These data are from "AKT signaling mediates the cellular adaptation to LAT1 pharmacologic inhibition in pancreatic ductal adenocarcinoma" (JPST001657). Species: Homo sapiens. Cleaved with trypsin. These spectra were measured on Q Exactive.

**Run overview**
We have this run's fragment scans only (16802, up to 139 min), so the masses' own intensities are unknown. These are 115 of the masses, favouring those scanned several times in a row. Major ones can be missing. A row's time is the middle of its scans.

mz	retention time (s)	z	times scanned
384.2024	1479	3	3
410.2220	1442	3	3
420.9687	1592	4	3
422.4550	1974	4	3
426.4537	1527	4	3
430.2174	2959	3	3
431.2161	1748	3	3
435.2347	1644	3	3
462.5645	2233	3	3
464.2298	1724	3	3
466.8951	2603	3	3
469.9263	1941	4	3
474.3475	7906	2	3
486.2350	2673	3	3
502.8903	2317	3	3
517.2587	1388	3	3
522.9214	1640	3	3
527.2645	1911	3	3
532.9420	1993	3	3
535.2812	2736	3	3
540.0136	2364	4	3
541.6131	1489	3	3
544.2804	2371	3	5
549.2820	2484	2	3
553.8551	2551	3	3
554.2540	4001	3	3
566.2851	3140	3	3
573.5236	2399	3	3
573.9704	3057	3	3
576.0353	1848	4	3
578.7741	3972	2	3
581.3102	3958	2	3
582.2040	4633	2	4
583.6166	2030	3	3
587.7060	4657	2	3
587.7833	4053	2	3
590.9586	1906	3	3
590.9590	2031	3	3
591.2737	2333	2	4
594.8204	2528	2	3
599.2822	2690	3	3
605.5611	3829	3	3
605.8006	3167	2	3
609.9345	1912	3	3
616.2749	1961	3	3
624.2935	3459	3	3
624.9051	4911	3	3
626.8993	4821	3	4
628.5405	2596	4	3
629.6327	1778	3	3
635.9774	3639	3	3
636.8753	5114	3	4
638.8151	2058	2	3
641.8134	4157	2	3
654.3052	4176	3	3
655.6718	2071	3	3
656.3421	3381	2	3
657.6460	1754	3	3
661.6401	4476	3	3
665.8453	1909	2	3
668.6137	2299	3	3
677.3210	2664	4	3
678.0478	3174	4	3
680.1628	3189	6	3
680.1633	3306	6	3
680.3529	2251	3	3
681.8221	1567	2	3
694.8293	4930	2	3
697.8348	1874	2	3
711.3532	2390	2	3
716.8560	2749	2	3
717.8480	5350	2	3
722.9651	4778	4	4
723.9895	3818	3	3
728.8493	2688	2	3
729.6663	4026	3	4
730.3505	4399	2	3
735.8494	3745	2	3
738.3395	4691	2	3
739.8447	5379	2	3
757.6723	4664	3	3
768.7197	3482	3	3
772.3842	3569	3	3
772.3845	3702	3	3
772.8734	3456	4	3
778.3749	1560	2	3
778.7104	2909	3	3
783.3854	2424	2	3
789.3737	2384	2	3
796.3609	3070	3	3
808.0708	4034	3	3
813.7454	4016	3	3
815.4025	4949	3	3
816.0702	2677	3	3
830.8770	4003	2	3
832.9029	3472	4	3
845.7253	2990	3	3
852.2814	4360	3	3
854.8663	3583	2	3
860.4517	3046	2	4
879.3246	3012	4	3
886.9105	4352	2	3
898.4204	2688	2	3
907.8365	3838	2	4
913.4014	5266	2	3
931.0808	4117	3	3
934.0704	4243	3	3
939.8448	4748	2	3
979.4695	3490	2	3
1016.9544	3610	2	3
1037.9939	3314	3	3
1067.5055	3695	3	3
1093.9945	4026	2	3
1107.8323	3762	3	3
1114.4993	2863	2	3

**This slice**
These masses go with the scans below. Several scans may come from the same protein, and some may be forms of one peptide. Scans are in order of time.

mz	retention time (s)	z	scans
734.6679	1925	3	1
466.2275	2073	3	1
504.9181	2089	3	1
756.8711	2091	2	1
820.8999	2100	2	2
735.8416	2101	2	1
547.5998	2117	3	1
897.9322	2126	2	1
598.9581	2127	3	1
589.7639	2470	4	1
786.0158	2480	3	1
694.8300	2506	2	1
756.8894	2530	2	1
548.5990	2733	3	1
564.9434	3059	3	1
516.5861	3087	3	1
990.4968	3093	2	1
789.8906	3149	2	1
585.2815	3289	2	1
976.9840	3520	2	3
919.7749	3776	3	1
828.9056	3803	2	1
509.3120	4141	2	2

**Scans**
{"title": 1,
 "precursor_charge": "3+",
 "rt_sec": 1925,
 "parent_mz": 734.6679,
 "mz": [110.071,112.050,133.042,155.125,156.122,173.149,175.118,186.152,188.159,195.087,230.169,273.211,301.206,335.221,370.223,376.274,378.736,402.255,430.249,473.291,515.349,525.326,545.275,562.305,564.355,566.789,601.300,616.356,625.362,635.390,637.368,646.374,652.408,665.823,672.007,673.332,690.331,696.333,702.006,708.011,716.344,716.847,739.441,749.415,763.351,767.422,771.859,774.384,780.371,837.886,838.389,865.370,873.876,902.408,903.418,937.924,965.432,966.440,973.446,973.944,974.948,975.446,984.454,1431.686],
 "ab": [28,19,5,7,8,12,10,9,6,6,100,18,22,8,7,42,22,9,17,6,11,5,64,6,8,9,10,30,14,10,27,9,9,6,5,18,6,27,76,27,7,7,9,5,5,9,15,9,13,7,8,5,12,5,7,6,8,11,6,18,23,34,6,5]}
Leading candidate: (+229.16)-AEDQTES(+79.97)SC(+57.02)ESHRK(+229.16)
ID confidence: 95%
Source protein: Multiple myeloma tumor-associated protein 2 (MMTAG2, Q9BU76)
Peak annotations: 376.274 -> y1 +K(+229.16), 335.221 -> y3++ +HR, 378.736 -> y4++ +S, 566.789 -> y7++ +SC(+57.02)E, 301.206 -> b1 +(+229.16)-A, 430.249 -> b2 +E, 545.275 -> b3 +D, 673.332 -> b4 +Q, 774.384 -> b5 +T, 903.418 -> b6 +E, 515.349 -> y2-NH3, 652.408 -> y3-NH3, 739.441 -> y4-NH3, 370.223 -> y4-NH3++, 601.300 -> y8-H3PO4++, 665.823 -> y9-H3PO4++, 1431.686 -> y10-H3PO4, 716.344 -> y10-H3PO4++, 780.371 -> y11-H3PO4++, 837.886 -> y12-H3PO4++, 902.408 -> y13-H3PO4++, 273.211 -> a1, 402.255 -> a2, 702.006 -> precursor-H3PO4+++, 110.071 -> H immonium, 133.042 -> C(cam) immonium, 230.169 -> cleaved tag, 716.847 -> y10-H3PO4++ 13C, 838.389 -> y12-H3PO4++ 13C

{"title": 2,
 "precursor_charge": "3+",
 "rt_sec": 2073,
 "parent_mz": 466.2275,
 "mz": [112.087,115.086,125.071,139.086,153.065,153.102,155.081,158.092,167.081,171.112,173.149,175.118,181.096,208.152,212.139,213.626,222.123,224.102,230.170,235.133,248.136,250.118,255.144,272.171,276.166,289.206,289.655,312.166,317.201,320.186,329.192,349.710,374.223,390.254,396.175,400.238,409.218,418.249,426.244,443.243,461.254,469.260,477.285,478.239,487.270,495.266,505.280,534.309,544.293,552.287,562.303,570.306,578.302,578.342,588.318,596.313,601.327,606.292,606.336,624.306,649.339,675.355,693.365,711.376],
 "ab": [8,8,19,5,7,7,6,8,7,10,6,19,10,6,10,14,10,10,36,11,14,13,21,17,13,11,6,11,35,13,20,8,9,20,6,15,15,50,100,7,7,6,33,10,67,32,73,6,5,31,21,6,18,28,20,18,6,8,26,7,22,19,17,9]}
Leading candidate: (+229.16)-STSTPTS(+79.97)PGPR
ID confidence: 98%
Source protein: Ataxin-2-like protein (ATXN2L, Q8WWM7)
Peak annotations: 175.118 -> y1 +R, 272.171 -> y2 +P, 329.192 -> y3 +G, 426.244 -> y4 +P, 213.626 -> y4++, 396.175 -> y7++ +PTS(+79.97), 317.201 -> b1 +(+229.16)-S, 418.249 -> b2 +T, 505.280 -> b3 +S, 158.092 -> y1-NH3, 255.144 -> y2-NH3, 312.166 -> y3-NH3, 409.218 -> y4-NH3, 495.266 -> y5-H3PO4, 248.136 -> y5-H3PO4++, 596.313 -> y6-H3PO4, 693.365 -> y7-H3PO4, 400.238 -> b2-H2O, 487.270 -> b3-H2O, 588.318 -> b4-H2O, 289.206 -> a1, 390.254 -> a2, 477.285 -> a3, 155.081 -> PG internal, 112.087 -> R-NH3 immonium, 230.170 -> cleaved tag

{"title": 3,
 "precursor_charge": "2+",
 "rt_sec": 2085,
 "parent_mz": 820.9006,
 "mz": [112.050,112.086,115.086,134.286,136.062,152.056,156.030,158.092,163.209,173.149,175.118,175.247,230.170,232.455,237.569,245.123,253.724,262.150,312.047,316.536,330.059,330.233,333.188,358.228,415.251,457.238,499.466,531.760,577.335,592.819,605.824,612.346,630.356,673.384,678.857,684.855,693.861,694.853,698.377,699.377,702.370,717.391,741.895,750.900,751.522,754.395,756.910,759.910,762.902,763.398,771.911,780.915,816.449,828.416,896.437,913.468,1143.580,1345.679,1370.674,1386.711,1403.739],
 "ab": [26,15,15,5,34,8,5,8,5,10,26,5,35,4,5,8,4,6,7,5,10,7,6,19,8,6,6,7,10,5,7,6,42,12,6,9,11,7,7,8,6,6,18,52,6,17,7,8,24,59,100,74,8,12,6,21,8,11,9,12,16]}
Leading candidate: (+229.16)-QGSGRES(+79.97)PSLASR
ID confidence: 99%
Source protein: Ataxin-2-like protein (ATXN2L, Q8WWM7)
Peak annotations: 175.118 -> y1 +R, 262.150 -> y2 +S, 333.188 -> y3 +A, 630.356 -> y6 +PSL, 358.228 -> b1 +(+229.16)-Q, 415.251 -> b2 +G, 158.092 -> y1-NH3, 245.123 -> y2-NH3, 612.346 -> y6-H2O, 699.377 -> y7-H3PO4, 828.416 -> y8-H3PO4, 698.377 -> b5-NH3, 913.468 -> b7-H3PO4, 457.238 -> b7-H3PO4++, 605.824 -> b10-H3PO4++, 684.855 -> b12-H3PO4++, 330.233 -> a1, 771.911 -> precursor-H3PO4++, 112.086 -> R-NH3 immonium, 230.170 -> cleaved tag

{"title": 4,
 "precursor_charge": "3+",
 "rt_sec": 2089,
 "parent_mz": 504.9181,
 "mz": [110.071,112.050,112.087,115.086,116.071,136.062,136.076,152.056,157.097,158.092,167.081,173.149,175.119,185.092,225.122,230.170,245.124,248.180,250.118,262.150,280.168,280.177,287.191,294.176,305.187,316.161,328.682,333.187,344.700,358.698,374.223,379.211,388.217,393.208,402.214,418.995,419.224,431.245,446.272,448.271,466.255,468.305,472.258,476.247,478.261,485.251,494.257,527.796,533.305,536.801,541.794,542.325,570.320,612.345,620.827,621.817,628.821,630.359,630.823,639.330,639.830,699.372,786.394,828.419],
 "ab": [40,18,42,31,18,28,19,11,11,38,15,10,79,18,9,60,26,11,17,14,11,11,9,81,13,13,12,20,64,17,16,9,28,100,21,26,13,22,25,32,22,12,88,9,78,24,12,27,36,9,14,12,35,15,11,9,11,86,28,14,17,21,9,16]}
Against scan 3, this peptide measures about 128.05 Da lighter. Recurring here: scan 3's y1, y2, y3 and y6. Shifted by that mass: that scan's b2 to 287.191 (b1 here).
Leading candidate: (+229.16)-GSGRES(+79.97)PSLASR
ID confidence: 98%
Source protein: Ataxin-2-like protein (ATXN2L, Q8WWM7)
Peak annotations: 175.119 -> y1 +R, 262.150 -> y2 +S, 333.187 -> y3 +A, 446.272 -> y4 +L, 533.305 -> y5 +S, 630.359 -> y6 +P, 287.191 -> b1 +(+229.16)-G, 374.223 -> b2 +S, 431.245 -> b3 +G, 294.176 -> b4++ +R, 358.698 -> b5++ +E, 158.092 -> y1-NH3, 245.124 -> y2-NH3, 316.161 -> y3-NH3, 612.345 -> y6-H2O, 828.419 -> y8-H3PO4, 570.320 -> b4-NH3, 393.208 -> b6-H3PO4++, 485.251 -> b8-H3PO4++, 541.794 -> b9-H3PO4++, 620.827 -> b11-H3PO4++, 472.258 -> precursor-H3PO4+++, 157.097 -> PS-CO internal, 167.081 -> PS-H2O internal, 185.092 -> PS internal, 112.087 -> R-NH3 immonium, 230.170 -> cleaved tag

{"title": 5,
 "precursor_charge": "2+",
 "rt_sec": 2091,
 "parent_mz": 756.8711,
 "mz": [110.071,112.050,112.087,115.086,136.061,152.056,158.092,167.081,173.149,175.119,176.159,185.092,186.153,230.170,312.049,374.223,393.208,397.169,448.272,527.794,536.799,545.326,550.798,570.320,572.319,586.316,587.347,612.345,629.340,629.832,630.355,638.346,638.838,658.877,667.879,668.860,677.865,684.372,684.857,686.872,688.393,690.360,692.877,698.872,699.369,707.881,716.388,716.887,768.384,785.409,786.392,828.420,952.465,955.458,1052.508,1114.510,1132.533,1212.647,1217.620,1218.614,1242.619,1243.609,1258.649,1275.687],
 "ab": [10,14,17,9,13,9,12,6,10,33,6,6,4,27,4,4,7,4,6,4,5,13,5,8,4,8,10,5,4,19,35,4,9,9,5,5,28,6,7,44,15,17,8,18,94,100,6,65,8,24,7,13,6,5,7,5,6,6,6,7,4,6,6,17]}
Same neutral mass as scan 4, at another charge and at about the same time. The peaks in common include scan 4's b2, y1 and y6.
Leading candidate: (+229.16)-GSGRES(+79.97)PSLASR
ID confidence: 85%
Source protein: Ataxin-2-like protein (ATXN2L, Q8WWM7)
Peak annotations: 175.119 -> y1 +R, 630.355 -> y6, 374.223 -> b2 +(+229.16)-GS, 587.347 -> b4 +GR, 716.388 -> b5 +E, 158.092 -> y1-NH3, 612.345 -> y6-H2O, 828.420 -> y8-H3PO4, 570.320 -> b4-NH3, 785.409 -> b6-H3PO4, 393.208 -> b6-H3PO4++, 688.393 -> a5, 707.881 -> precursor-H3PO4++, 112.087 -> R-NH3 immonium, 230.170 -> cleaved tag

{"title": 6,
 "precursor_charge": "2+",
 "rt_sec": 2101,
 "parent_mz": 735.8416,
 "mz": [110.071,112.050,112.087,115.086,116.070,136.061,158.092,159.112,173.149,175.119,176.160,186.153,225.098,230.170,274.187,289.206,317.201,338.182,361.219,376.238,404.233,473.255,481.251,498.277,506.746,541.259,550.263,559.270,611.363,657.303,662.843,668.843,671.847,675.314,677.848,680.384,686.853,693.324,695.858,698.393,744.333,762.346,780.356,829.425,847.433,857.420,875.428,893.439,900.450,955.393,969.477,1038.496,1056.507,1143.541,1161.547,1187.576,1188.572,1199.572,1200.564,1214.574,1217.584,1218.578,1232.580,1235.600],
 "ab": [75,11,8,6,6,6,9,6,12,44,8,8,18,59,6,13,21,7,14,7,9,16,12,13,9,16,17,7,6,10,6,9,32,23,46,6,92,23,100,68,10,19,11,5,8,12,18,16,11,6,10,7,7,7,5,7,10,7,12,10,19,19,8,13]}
Leading candidate: (+229.16)-SSS(+79.97)SDSIHSVR
ID confidence: 95%
Source protein: Protein phosphatase Slingshot homolog 1 (SSH1, Q8WYL5)
Peak annotations: 175.119 -> y1 +R, 274.187 -> y2 +V, 361.219 -> y3 +S, 498.277 -> y4 +H, 611.363 -> y5 +I, 698.393 -> y6 +S, 900.450 -> y8 +SD, 317.201 -> b1 +(+229.16)-S, 404.233 -> b2 +S, 158.092 -> y1-NH3, 481.251 -> y4-NH3, 680.384 -> y6-H2O, 969.477 -> y9-H3PO4, 1056.507 -> y10-H3PO4, 473.255 -> b3-H3PO4, 675.314 -> b5-H3PO4, 762.346 -> b6-H3PO4, 875.428 -> b7-H3PO4, 955.393 -> b7-H2O, 506.746 -> b8-H3PO4++, 550.263 -> b9-H3PO4++, 289.206 -> a1, 376.238 -> a2, 686.853 -> precursor-H3PO4++, 225.098 -> HS internal, 338.182 -> SIH internal, 110.071 -> H immonium, 112.087 -> R-NH3 immonium, 230.170 -> cleaved tag

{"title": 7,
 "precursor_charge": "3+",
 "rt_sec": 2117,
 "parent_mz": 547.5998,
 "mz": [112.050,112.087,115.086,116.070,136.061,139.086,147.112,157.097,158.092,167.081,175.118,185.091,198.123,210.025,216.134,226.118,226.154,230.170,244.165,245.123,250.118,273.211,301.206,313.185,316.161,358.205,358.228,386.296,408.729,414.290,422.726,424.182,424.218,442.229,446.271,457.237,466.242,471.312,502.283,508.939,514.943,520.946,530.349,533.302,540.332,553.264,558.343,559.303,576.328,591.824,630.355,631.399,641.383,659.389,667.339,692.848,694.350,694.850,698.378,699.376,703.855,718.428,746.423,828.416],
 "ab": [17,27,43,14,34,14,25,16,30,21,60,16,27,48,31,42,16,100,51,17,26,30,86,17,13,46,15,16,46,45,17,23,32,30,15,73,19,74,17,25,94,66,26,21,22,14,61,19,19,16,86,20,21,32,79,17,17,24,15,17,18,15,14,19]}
Same neutral mass as scan 3, at another charge. Recurring here: scan 3's b1, y1 and y6.
Leading candidate: (+229.16)-QGSGRES(+79.97)PSLASR
ID confidence: 90%
Source protein: Ataxin-2-like protein (ATXN2L, Q8WWM7)
Peak annotations: 175.118 -> y1 +R, 446.271 -> y4 +LAS, 533.302 -> y5 +S, 630.355 -> y6 +P, 358.228 -> b1 +(+229.16)-Q, 502.283 -> b3 +GS, 559.303 -> b4 +G, 358.205 -> b5++ +R, 422.726 -> b6++ +E, 158.092 -> y1-NH3, 245.123 -> y2-NH3, 316.161 -> y3-NH3, 699.376 -> y7-H3PO4, 828.416 -> y8-H3PO4, 698.378 -> b5-NH3, 457.237 -> b7-H3PO4++, 514.943 -> precursor-H3PO4+++, 112.087 -> R-NH3 immonium, 230.170 -> cleaved tag

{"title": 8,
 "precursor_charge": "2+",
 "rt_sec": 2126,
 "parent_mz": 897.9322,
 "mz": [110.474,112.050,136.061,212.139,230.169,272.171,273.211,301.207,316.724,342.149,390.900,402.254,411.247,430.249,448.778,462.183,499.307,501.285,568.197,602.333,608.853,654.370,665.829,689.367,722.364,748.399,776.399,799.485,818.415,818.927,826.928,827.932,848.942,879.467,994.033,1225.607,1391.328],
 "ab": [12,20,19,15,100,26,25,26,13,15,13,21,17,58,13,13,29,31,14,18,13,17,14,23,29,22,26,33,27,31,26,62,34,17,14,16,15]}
Leading candidate: (+229.16)-AEATSSPTS(+79.97)PERPR
ID confidence: 85%
Other contenders: (+229.16)-AEATSSPT(+79.97)SPERPR (10%)
Same sequence; the site is what is uncertain.
Source protein: Multiple myeloma tumor-associated protein 2 (MMTAG2, Q9BU76)
Peak annotations (top candidate): 272.171 -> y2 +PR, 654.370 -> y5 +PER, 301.207 -> b1 +(+229.16)-A, 430.249 -> b2 +E, 501.285 -> b3 +A, 602.333 -> b4 +T, 689.367 -> b5 +S, 776.399 -> b6 +S, 411.247 -> y3-NH3, 273.211 -> a1, 402.254 -> a2, 748.399 -> a6, 848.942 -> precursor-H3PO4++, 230.169 -> cleaved tag

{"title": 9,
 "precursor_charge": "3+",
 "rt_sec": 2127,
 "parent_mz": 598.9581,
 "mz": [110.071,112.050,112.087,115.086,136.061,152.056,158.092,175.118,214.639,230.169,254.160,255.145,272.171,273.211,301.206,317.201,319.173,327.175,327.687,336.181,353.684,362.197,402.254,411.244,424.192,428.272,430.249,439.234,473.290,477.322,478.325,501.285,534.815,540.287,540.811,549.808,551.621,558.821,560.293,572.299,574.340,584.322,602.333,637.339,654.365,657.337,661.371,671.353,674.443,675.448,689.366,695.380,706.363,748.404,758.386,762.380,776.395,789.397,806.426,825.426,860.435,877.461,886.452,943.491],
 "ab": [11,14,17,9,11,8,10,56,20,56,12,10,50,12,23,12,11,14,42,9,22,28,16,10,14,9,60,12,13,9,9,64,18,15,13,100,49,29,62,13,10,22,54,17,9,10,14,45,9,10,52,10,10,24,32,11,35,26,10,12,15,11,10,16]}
The same neutral mass as scan 8, in a different charge state and at about the same time. Shared peaks include that scan's b1, b2, b3, b4, b5, b6, y2 and y5.
Leading candidate: (+229.16)-AEATSSPTS(+79.97)PERPR
ID confidence: 95%
Source protein: Multiple myeloma tumor-associated protein 2 (MMTAG2, Q9BU76)
Peak annotations: 175.118 -> y1 +R, 272.171 -> y2 +P, 428.272 -> y3 +R, 214.639 -> y3++, 654.365 -> y5 +PE, 327.687 -> y5++, 301.206 -> b1 +(+229.16)-A, 430.249 -> b2 +E, 501.285 -> b3 +A, 602.333 -> b4 +T, 689.366 -> b5 +S, 776.395 -> b6 +S, 158.092 -> y1-NH3, 254.160 -> y2-H2O, 255.145 -> y2-NH3, 411.244 -> y3-NH3, 540.287 -> y4-NH3, 637.339 -> y5-NH3, 319.173 -> y5-NH3++, 362.197 -> y6-H3PO4++, 584.322 -> b4-H2O, 671.353 -> b5-H2O, 758.386 -> b6-H2O, 273.211 -> a1, 402.254 -> a2, 473.290 -> a3, 574.340 -> a4, 661.371 -> a5, 748.404 -> a6, 112.087 -> R-NH3 immonium, 230.169 -> cleaved tag

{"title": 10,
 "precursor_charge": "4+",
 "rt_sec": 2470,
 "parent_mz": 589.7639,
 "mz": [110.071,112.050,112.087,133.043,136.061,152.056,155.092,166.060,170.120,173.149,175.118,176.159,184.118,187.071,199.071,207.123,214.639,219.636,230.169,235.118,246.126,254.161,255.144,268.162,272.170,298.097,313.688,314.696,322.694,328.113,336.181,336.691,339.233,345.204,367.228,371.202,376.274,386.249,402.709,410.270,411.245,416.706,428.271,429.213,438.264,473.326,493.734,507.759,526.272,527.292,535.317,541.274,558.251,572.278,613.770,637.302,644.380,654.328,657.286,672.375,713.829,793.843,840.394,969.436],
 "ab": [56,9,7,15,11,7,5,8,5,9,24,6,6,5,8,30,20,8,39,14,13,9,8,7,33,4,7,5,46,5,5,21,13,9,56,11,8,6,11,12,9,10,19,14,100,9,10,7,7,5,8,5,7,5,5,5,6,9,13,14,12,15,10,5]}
Leading candidate: (+229.16)-HAPHC(+57.02)LS(+79.97)EEEGEQDRPR
ID confidence: 99%
Source protein: DnaJ homolog subfamily B member 6 (DNAJB6, O75190)
Peak annotations: 175.118 -> y1 +R, 272.170 -> y2 +P, 428.271 -> y3 +R, 214.639 -> y3++, 336.181 -> y5++ +QD, 429.213 -> y7++ +GE, 493.734 -> y8++ +E, 558.251 -> y9++ +E, 367.228 -> b1 +(+229.16)-H, 184.118 -> b1++, 438.264 -> b2 +A, 219.636 -> b2++, 535.317 -> b3 +P, 268.162 -> b3++, 672.375 -> b4 +H, 336.691 -> b4++, 416.706 -> b5++ +C(+57.02), 254.161 -> y2-H2O, 255.144 -> y2-NH3, 411.245 -> y3-NH3, 526.272 -> y4-NH3, 654.328 -> y5-NH3, 840.394 -> y7-NH3, 969.436 -> y8-NH3, 613.770 -> y10-H2O++, 657.286 -> y11-H3PO4++, 713.829 -> y12-H3PO4++, 793.843 -> y13-H3PO4++, 507.759 -> b7-H3PO4++, 572.278 -> b8-H3PO4++, 339.233 -> a1, 410.270 -> a2, 644.380 -> a4, 187.071 -> EG internal, 207.123 -> PH-CO internal, 235.118 -> PH internal, 298.097 -> HC(+57.02) internal, 110.071 -> H immonium, 112.087 -> R-NH3 immonium, 133.043 -> C(cam) immonium, 230.169 -> cleaved tag

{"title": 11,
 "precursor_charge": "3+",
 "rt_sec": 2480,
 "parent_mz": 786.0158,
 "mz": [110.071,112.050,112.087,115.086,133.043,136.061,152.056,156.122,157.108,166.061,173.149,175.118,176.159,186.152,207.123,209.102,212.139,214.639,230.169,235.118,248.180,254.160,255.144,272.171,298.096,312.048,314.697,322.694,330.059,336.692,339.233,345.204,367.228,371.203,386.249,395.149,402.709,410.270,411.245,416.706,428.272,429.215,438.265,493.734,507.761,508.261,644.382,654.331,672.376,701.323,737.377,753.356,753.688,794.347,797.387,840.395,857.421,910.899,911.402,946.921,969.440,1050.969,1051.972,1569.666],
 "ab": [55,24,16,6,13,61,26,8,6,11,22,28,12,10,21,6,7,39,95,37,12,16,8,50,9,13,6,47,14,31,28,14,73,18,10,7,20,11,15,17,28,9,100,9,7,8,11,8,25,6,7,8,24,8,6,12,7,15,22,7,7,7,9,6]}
The same neutral mass as scan 10, in a different charge state and at about the same time. Recurring here: scan 10's b4++, b5++, y1, y2, y3, y3++, y7++ and y8++.
Leading candidate: (+229.16)-HAPHC(+57.02)LS(+79.97)EEEGEQDRPR
ID confidence: 99%
Source protein: DnaJ homolog subfamily B member 6 (DNAJB6, O75190)
Peak annotations: 175.118 -> y1 +R, 272.171 -> y2 +P, 428.272 -> y3 +R, 214.639 -> y3++, 857.421 -> y7, 429.215 -> y7++, 493.734 -> y8++ +E, 367.228 -> b1 +(+229.16)-H, 438.265 -> b2 +A, 672.376 -> b4 +PH, 336.692 -> b4++, 416.706 -> b5++ +C(+57.02), 157.108 -> y1-H2O, 254.160 -> y2-H2O, 255.144 -> y2-NH3, 411.245 -> y3-NH3, 654.331 -> y5-NH3, 840.395 -> y7-NH3, 969.440 -> y8-NH3, 910.899 -> y15-H3PO4++, 507.761 -> b7-H3PO4++, 701.323 -> b10-H3PO4++, 794.347 -> b12-H3PO4++, 339.233 -> a1, 410.270 -> a2, 644.382 -> a4, 753.356 -> precursor-H3PO4+++, 207.123 -> PH-CO internal, 235.118 -> PH internal, 298.096 -> HC(+57.02) internal, 395.149 -> PHC(+57.02) internal, 110.071 -> H immonium, 112.087 -> R-NH3 immonium, 133.043 -> C(cam) immonium, 230.169 -> cleaved tag, 508.261 -> b7-H3PO4++ 13C, 911.402 -> y15-H3PO4++ 13C

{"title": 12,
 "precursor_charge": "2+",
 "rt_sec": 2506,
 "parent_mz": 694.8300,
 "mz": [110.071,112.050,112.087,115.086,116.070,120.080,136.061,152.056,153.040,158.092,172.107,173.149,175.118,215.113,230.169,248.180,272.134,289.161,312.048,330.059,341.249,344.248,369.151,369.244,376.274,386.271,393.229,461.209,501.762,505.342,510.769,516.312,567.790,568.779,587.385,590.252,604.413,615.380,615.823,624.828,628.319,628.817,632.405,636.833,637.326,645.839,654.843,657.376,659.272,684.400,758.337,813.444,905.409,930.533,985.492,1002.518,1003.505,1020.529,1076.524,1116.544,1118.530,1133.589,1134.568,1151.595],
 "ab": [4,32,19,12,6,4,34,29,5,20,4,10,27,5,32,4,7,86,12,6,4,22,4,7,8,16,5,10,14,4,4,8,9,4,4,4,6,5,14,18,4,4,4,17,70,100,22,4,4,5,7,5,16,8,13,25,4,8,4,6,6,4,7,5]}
Leading candidate: (+229.16)-RFVS(+79.97)EGDGGR
ID confidence: 99%
Source protein: Programmed cell death protein 4 (PDCD4, Q53EL6)
Peak annotations: 175.118 -> y1 +R, 289.161 -> y3 +GG, 461.209 -> y5 +GD, 590.252 -> y6 +E, 386.271 -> b1 +(+229.16)-R, 632.405 -> b3 +FV, 158.092 -> y1-NH3, 215.113 -> y2-NH3, 272.134 -> y3-NH3, 659.272 -> y7-H3PO4, 758.337 -> y8-H3PO4, 905.409 -> y9-H3PO4, 516.312 -> b2-NH3, 615.380 -> b3-NH3, 1002.518 -> b7-H3PO4, 501.762 -> b7-H3PO4++, 505.342 -> a2, 604.413 -> a3, 645.839 -> precursor-H3PO4++, 112.087 -> R-NH3 immonium, 120.080 -> F immonium, 230.169 -> cleaved tag

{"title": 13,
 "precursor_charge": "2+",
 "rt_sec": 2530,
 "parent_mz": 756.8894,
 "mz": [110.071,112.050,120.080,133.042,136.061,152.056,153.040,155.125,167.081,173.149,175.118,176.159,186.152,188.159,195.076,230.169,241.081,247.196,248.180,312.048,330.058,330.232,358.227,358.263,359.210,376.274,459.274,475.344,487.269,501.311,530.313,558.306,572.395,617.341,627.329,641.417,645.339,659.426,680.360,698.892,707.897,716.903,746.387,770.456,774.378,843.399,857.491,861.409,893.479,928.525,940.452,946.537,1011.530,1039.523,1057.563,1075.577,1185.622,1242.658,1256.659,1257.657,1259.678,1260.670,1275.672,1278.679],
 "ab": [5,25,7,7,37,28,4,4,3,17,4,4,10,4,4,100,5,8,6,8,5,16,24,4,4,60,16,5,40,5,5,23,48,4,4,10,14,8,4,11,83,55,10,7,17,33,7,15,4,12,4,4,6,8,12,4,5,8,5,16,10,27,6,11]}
Leading candidate: (+229.16)-QEASES(+79.97)PVK(+229.16)
ID confidence: 99%
Source protein: Forkhead box protein K2 (FOXK2, Q01167)
Peak annotations: 376.274 -> y1 +K(+229.16), 475.344 -> y2 +V, 572.395 -> y3 +P, 358.227 -> b1 +(+229.16)-Q, 487.269 -> b2 +E, 558.306 -> b3 +A, 645.339 -> b4 +S, 774.378 -> b5 +E, 358.263 -> y1-H2O, 641.417 -> y4-H3PO4, 770.456 -> y5-H3PO4, 857.491 -> y6-H3PO4, 928.525 -> y7-H3PO4, 1057.563 -> y8-H3PO4, 627.329 -> b4-H2O, 843.399 -> b6-H3PO4, 940.452 -> b7-H3PO4, 1039.523 -> b8-H3PO4, 330.232 -> a1, 459.274 -> a2, 530.313 -> a3, 617.341 -> a4, 746.387 -> a5, 707.897 -> precursor-H3PO4++, 230.169 -> cleaved tag

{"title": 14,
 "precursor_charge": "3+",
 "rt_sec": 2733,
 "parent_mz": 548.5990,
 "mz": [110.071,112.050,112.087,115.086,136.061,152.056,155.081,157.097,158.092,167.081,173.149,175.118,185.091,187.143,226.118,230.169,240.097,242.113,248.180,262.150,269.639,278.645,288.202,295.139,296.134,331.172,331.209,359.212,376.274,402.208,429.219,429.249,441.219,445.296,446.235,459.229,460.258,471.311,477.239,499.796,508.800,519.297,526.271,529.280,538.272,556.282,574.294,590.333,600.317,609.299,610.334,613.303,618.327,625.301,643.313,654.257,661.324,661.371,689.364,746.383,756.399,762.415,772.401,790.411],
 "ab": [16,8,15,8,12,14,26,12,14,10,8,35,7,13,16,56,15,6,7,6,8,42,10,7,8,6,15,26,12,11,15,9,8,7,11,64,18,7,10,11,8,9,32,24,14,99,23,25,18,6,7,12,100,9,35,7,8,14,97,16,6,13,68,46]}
Leading candidate: (+229.16)-ETSAATLSPGAS(+79.97)SR
ID confidence: 75%
Other contenders: (+229.16)-ETSAATLSPGASS(+79.97)R (25%)
Same sequence; the site is what is uncertain.
Source protein: Testis-expressed protein 264 (TEX264, Q9Y6I9)
Peak annotations (top candidate): 175.118 -> y1 +R, 262.150 -> y2 +S, 654.257 -> y6, 359.212 -> b1 +(+229.16)-E, 460.258 -> b2 +T, 618.327 -> b4 +SA, 689.364 -> b5 +A, 790.411 -> b6 +T, 158.092 -> y1-NH3, 331.172 -> y3-H3PO4, 402.208 -> y4-H3PO4, 459.229 -> y5-H3PO4, 556.282 -> y6-H3PO4, 278.645 -> y6-H3PO4++, 643.313 -> y7-H3PO4, 756.399 -> y8-H3PO4, 529.280 -> b3-H2O, 600.317 -> b4-H2O, 772.401 -> b6-H2O, 519.297 -> a3, 590.333 -> a4, 661.371 -> a5, 762.415 -> a6, 155.081 -> PG internal, 157.097 -> SP-CO internal, 167.081 -> SP-H2O internal, 185.091 -> SP internal, 226.118 -> PGA internal, 242.113 -> SPG internal, 112.087 -> R-NH3 immonium, 230.169 -> cleaved tag

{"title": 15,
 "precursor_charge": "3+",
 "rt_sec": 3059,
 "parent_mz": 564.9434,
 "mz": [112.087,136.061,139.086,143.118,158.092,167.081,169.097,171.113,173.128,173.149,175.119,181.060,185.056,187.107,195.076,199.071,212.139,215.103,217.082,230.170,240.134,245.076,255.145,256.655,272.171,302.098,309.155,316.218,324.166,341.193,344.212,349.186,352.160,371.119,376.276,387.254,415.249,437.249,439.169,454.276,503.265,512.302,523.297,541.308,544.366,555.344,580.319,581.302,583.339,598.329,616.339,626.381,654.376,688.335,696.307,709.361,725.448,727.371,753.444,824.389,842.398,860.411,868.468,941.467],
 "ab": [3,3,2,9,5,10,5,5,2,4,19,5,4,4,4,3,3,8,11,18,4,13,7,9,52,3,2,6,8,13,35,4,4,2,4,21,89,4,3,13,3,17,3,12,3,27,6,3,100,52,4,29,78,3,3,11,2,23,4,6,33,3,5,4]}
Leading candidate: (+229.16)-NAPAAVDEGSIS(+79.97)PR
ID confidence: 99%
Source protein: DNA excision repair protein ERCC-5 (ERCC5, P28715)
Peak annotations: 175.119 -> y1 +R, 272.171 -> y2 +P, 439.169 -> y3 +S(+79.97), 696.307 -> y6 +GSI, 344.212 -> b1 +(+229.16)-N, 415.249 -> b2 +A, 512.302 -> b3 +P, 583.339 -> b4 +A, 654.376 -> b5 +A, 753.444 -> b6 +V, 868.468 -> b7 +D, 158.092 -> y1-NH3, 255.145 -> y2-NH3, 341.193 -> y3-H3PO4, 454.276 -> y4-H3PO4, 541.308 -> y5-H3PO4, 598.329 -> y6-H3PO4, 727.371 -> y7-H3PO4, 842.398 -> y8-H3PO4, 941.467 -> y9-H3PO4, 316.218 -> a1, 387.254 -> a2, 555.344 -> a4, 626.381 -> a5, 725.448 -> a6, 143.118 -> AV-CO internal, 169.097 -> AP internal, 171.113 -> AV internal, 187.107 -> VD-CO internal, 215.103 -> VD internal, 217.082 -> DE-CO internal, 240.134 -> APA internal, 245.076 -> DE internal, 302.098 -> DEG internal, 112.087 -> R-NH3 immonium, 230.170 -> cleaved tag

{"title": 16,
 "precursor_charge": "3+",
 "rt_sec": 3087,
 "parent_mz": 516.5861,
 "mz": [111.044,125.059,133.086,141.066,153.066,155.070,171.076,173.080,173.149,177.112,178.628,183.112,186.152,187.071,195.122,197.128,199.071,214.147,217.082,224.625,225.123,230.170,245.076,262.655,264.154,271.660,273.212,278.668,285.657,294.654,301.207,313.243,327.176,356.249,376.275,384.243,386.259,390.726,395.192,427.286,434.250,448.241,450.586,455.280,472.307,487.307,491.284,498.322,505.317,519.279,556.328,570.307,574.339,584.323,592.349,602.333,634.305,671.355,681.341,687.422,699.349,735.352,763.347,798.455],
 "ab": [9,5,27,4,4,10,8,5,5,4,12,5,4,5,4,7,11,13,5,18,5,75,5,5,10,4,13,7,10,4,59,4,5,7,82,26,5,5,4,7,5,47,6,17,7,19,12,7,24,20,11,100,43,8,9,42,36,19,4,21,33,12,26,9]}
Leading candidate: (+229.16)-AM(+15.99)ADELS(+79.97)EK(+229.16)
ID confidence: 99%
Source protein: Caveolin-1 (CAV1, Q03135)
Peak annotations: 376.275 -> y1 +K(+229.16), 505.317 -> y2 +E, 301.207 -> b1 +(+229.16)-A, 448.241 -> b2 +M(+15.99), 519.279 -> b3 +A, 634.305 -> b4 +D, 763.347 -> b5 +E, 487.307 -> y2-H2O, 574.339 -> y3-H3PO4, 687.422 -> y4-H3PO4, 384.243 -> b2-CH4SO, 455.280 -> b3-CH4SO, 570.307 -> b4-CH4SO, 699.349 -> b5-CH4SO, 273.212 -> a1, 491.284 -> a3, 735.352 -> a5, 230.170 -> cleaved tag

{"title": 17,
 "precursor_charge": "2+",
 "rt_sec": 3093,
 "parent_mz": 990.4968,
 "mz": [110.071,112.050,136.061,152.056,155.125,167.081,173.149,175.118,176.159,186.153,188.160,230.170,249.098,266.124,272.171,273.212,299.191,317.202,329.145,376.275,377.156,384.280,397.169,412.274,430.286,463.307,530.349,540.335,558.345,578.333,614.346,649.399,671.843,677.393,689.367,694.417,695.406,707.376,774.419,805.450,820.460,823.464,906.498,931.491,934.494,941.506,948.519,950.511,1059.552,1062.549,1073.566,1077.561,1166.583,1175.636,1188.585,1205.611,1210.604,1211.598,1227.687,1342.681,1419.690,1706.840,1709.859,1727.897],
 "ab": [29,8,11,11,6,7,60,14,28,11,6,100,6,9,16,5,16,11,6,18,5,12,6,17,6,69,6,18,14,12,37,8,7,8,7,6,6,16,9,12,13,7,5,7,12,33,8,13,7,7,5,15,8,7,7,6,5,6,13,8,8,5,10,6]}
Leading candidate: (+229.16)-S(+79.97)LQHQEQLEDSK(+229.16)
ID confidence: 99%
Source protein: Protein PIMREG (PIMREG, Q9BSJ6)
Peak annotations: 376.275 -> y1 +K(+229.16), 463.307 -> y2 +S, 578.333 -> y3 +D, 707.376 -> y4 +E, 820.460 -> y5 +L, 948.519 -> y6 +Q, 1077.561 -> y7 +E, 1205.611 -> y8 +Q, 1342.681 -> y9 +H, 671.843 -> y9++, 397.169 -> b1 +(+229.16)-S(+79.97), 689.367 -> y4-H2O, 931.491 -> y6-NH3, 1059.552 -> y7-H2O, 1188.585 -> y8-NH3, 412.274 -> b2-H3PO4, 540.335 -> b3-H3PO4, 677.393 -> b4-H3PO4, 805.450 -> b5-H3PO4, 934.494 -> b6-H3PO4, 1062.549 -> b7-H3PO4, 1175.636 -> b8-H3PO4, 941.506 -> precursor-H3PO4++, 266.124 -> QH internal, 110.071 -> H immonium, 230.170 -> cleaved tag

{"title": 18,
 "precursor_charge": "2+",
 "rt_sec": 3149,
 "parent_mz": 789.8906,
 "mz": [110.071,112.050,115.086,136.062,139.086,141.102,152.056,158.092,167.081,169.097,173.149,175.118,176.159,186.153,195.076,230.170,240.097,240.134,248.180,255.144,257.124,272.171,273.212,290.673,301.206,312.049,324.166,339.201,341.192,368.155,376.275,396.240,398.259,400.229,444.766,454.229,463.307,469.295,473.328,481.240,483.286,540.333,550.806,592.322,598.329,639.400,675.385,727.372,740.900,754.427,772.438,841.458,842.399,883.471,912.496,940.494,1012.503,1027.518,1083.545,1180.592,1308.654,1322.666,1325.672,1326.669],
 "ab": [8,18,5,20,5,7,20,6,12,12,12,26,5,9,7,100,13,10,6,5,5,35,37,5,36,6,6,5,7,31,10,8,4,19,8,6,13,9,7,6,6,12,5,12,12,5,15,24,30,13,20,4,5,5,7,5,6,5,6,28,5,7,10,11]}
Compared with scan 15, the neutral mass is about 114.04 Da lighter. Recurring here: that scan's y1 and y2. Shifted by that mass: that scan's b2 to 301.206 (b1 here), b3 to 398.259 (b2 here), b4 to 469.295 (b3 here), b5 to 540.333 (b4 here), b6 to 639.400 (b5 here).
Leading candidate: (+229.16)-APAAVDEGSIS(+79.97)PR
ID confidence: 99%
Source protein: DNA excision repair protein ERCC-5 (ERCC5, P28715)
Peak annotations: 175.118 -> y1 +R, 272.171 -> y2 +P, 301.206 -> b1 +(+229.16)-A, 398.259 -> b2 +P, 469.295 -> b3 +A, 540.333 -> b4 +A, 639.400 -> b5 +V, 754.427 -> b6 +D, 883.471 -> b7 +E, 940.494 -> b8 +G, 1027.518 -> b9 +S, 158.092 -> y1-NH3, 255.144 -> y2-NH3, 341.192 -> y3-H3PO4, 598.329 -> y6-H3PO4, 727.372 -> y7-H3PO4, 842.399 -> y8-H3PO4, 1012.503 -> y10-H3PO4, 1083.545 -> y11-H3PO4, 1180.592 -> y12-H3PO4, 273.212 -> a1, 912.496 -> a8, 740.900 -> precursor-H3PO4++, 240.134 -> PAA internal, 339.201 -> PAAV internal, 454.229 -> PAAVD internal, 230.170 -> cleaved tag

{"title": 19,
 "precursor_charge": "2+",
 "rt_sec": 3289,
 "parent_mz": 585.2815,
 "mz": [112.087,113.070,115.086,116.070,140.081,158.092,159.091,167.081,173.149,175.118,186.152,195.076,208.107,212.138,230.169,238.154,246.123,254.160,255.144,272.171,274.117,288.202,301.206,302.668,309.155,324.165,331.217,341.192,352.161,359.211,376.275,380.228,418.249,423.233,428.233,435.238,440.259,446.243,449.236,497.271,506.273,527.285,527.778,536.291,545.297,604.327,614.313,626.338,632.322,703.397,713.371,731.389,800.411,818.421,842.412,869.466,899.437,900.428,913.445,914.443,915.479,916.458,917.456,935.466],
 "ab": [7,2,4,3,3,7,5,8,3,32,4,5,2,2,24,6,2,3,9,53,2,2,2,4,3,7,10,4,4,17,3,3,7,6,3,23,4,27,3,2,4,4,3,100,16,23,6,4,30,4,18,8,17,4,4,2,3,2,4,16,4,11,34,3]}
Leading candidate: (+229.16)-ESWVS(+79.97)PR
ID confidence: 99%
Source protein: ZZ-type zinc finger-containing protein 3 (ZZZ3, Q8IYH5)
Peak annotations: 175.118 -> y1 +R, 272.171 -> y2 +P, 359.211 -> b1 +(+229.16)-E, 446.243 -> b2 +S, 632.322 -> b3 +W, 731.389 -> b4 +V, 158.092 -> y1-NH3, 254.160 -> y2-H2O, 255.144 -> y2-NH3, 341.192 -> y3-H3PO4, 440.259 -> y4-H3PO4, 626.338 -> y5-H3PO4, 428.233 -> b2-H2O, 614.313 -> b3-H2O, 800.411 -> b5-H3PO4, 331.217 -> a1, 418.249 -> a2, 604.327 -> a3, 703.397 -> a4, 536.291 -> precursor-H3PO4++, 246.123 -> SW-CO internal, 274.117 -> SW internal, 112.087 -> R-NH3 immonium, 159.091 -> W immonium, 230.169 -> cleaved tag

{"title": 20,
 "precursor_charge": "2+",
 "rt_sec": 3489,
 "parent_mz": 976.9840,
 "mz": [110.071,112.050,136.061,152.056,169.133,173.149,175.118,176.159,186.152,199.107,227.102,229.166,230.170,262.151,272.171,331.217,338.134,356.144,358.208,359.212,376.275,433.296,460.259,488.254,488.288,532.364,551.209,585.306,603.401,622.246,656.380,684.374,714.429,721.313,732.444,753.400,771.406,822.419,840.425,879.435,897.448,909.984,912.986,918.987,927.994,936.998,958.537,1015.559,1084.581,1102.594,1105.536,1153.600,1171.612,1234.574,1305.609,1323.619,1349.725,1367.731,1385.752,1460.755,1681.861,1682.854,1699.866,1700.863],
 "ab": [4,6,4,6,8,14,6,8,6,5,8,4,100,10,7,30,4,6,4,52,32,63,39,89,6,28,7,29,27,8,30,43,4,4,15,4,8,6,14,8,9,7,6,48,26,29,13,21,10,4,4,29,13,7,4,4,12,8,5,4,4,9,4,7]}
Leading candidate: (+229.16)-EEPVSS(+79.97)GPEEAVGK(+229.16)
ID confidence: 95%
Source protein: Nucleolar protein 56 (NOP56, O00567)
Peak annotations: 376.275 -> y1 +K(+229.16), 433.296 -> y2 +G, 532.364 -> y3 +V, 603.401 -> y4 +A, 732.444 -> y5 +E, 958.537 -> y7 +PE, 1015.559 -> y8 +G, 359.212 -> b1 +(+229.16)-E, 488.254 -> b2 +E, 585.306 -> b3 +P, 684.374 -> b4 +V, 771.406 -> b5 +S, 714.429 -> y5-H2O, 1084.581 -> y9-H3PO4, 1171.612 -> y10-H3PO4, 1367.731 -> y12-H3PO4, 753.400 -> b5-H2O, 840.425 -> b6-H3PO4, 897.448 -> b7-H3PO4, 1323.619 -> b11-H3PO4, 331.217 -> a1, 460.259 -> a2, 656.380 -> a4, 927.994 -> precursor-H3PO4++, 199.107 -> EP-CO internal, 227.102 -> EP internal, 338.134 -> PEE-H2O internal, 356.144 -> PEE internal, 230.170 -> cleaved tag

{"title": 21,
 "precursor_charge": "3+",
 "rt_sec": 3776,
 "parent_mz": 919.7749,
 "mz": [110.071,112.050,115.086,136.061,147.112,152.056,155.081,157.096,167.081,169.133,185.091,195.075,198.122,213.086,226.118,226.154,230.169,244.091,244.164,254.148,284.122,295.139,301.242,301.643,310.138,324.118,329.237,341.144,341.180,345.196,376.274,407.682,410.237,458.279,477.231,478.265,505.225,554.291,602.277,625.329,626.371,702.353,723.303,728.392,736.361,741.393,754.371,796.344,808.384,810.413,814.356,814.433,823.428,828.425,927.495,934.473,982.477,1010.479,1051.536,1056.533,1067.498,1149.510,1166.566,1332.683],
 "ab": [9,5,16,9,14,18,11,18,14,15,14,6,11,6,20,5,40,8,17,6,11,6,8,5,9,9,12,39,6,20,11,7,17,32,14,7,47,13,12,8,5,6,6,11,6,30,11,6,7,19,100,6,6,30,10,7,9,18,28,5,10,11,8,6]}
Leading candidate: unassigned

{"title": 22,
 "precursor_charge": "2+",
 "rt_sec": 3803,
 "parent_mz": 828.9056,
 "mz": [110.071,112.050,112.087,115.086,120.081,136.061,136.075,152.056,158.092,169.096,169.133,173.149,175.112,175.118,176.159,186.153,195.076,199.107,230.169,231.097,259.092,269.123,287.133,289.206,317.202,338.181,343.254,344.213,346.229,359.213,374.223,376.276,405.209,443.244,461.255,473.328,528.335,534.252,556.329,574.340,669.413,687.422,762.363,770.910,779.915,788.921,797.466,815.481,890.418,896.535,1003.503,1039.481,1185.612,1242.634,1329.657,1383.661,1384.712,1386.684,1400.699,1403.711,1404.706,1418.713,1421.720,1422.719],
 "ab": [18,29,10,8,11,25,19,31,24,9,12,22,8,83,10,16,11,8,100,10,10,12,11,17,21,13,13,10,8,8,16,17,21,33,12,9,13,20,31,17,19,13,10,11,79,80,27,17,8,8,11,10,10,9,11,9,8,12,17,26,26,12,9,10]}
Leading candidate: (+229.16)-SGS(+79.97)LLQVEETER
ID confidence: 99%
Source protein: Protein phosphatase Slingshot homolog 1 (SSH1, Q8WYL5)
Peak annotations: 175.118 -> y1 +R, 405.209 -> y3 +TE, 534.252 -> y4 +E, 762.363 -> y6 +VE, 890.418 -> y7 +Q, 1003.503 -> y8 +L, 317.202 -> b1 +(+229.16)-S, 374.223 -> b2 +G, 158.092 -> y1-NH3, 287.133 -> y2-NH3, 1185.612 -> y10-H3PO4, 1242.634 -> y11-H3PO4, 443.244 -> b3-H3PO4, 556.329 -> b4-H3PO4, 669.413 -> b5-H3PO4, 797.466 -> b6-H3PO4, 896.535 -> b7-H3PO4, 1384.712 -> b11-H3PO4, 289.206 -> a1, 346.229 -> a2, 779.915 -> precursor-H3PO4++, 112.087 -> R-NH3 immonium, 230.169 -> cleaved tag

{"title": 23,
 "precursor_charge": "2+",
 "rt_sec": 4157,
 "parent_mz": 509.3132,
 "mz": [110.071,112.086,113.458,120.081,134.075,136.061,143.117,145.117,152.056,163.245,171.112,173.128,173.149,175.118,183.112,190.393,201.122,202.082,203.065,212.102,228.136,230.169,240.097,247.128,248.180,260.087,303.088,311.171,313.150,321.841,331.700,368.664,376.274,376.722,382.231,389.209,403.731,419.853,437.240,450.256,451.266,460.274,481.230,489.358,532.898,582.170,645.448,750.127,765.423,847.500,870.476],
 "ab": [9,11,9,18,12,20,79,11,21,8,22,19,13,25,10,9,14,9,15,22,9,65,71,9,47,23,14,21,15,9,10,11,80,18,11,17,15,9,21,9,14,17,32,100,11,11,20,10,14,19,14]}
Leading candidate: not identified

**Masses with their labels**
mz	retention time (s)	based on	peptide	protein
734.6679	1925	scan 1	(+229.16)-AEDQTES(+79.97)SC(+57.02)ESHRK(+229.16)	MMTAG2
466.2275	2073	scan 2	(+229.16)-STSTPTS(+79.97)PGPR	ATXN2L
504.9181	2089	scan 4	(+229.16)-GSGRES(+79.97)PSLASR	ATXN2L
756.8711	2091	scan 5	(+229.16)-GSGRES(+79.97)PSLASR	ATXN2L
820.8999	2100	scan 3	(+229.16)-QGSGRES(+79.97)PSLASR	ATXN2L
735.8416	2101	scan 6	(+229.16)-SSS(+79.97)SDSIHSVR	SSH1
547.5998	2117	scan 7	(+229.16)-QGSGRES(+79.97)PSLASR	ATXN2L
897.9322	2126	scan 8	(+229.16)-AEATSSPTS(+79.97)PERPR (site uncertain)	MMTAG2
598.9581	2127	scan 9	(+229.16)-AEATSSPTS(+79.97)PERPR	MMTAG2
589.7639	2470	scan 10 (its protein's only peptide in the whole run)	(+229.16)-HAPHC(+57.02)LS(+79.97)EEEGEQDRPR	DNAJB6 (rests on one peptide)
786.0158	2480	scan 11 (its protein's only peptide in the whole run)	(+229.16)-HAPHC(+57.02)LS(+79.97)EEEGEQDRPR	DNAJB6 (rests on one peptide)
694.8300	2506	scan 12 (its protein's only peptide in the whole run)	(+229.16)-RFVS(+79.97)EGDGGR	PDCD4 (rests on one peptide)
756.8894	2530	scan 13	(+229.16)-QEASES(+79.97)PVK(+229.16)	FOXK2
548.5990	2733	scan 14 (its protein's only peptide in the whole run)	(+229.16)-ETSAATLSPGAS(+79.97)SR (site uncertain)	TEX264 (rests on one peptide)
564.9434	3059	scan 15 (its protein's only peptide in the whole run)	(+229.16)-NAPAAVDEGSIS(+79.97)PR	ERCC5 (rests on one peptide)
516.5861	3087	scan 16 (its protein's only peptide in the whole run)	(+229.16)-AM(+15.99)ADELS(+79.97)EK(+229.16)	CAV1 (rests on one peptide)
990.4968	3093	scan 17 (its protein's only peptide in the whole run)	(+229.16)-S(+79.97)LQHQEQLEDSK(+229.16)	PIMREG (rests on one peptide)
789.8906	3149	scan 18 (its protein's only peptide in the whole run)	(+229.16)-APAAVDEGSIS(+79.97)PR	ERCC5 (rests on one peptide)
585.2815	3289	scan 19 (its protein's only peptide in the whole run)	(+229.16)-ESWVS(+79.97)PR	ZZZ3 (rests on one peptide)
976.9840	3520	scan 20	(+229.16)-EEPVSS(+79.97)GPEEAVGK(+229.16)	NOP56
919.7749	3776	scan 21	unknown	-
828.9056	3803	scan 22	(+229.16)-SGS(+79.97)LLQVEETER	SSH1
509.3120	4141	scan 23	unknown	-

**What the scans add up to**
- Scans 1, 8 and 9: 2 peptides of Multiple myeloma tumor-associated protein 2 (MMTAG2, Q9BU76). These scans cover residues 171-184 and 212-225 of its 263 residues.
- Scans 2, 3, 4, 5 and 7: 3 peptides of Ataxin-2-like protein (ATXN2L, Q8WWM7). These scans cover residues 333-345 and 678-688 of its 1075 residues.
- Scans 6 and 22: 2 peptides of Protein phosphatase Slingshot homolog 1 (SSH1, Q8WYL5). These scans cover residues 581-592 and 935-945 of its 1049 residues.
- Scans 15 and 18: 2 peptides of DNA excision repair protein ERCC-5 (ERCC5, P28715). These scans cover residues 373-386 of its 1186 residues.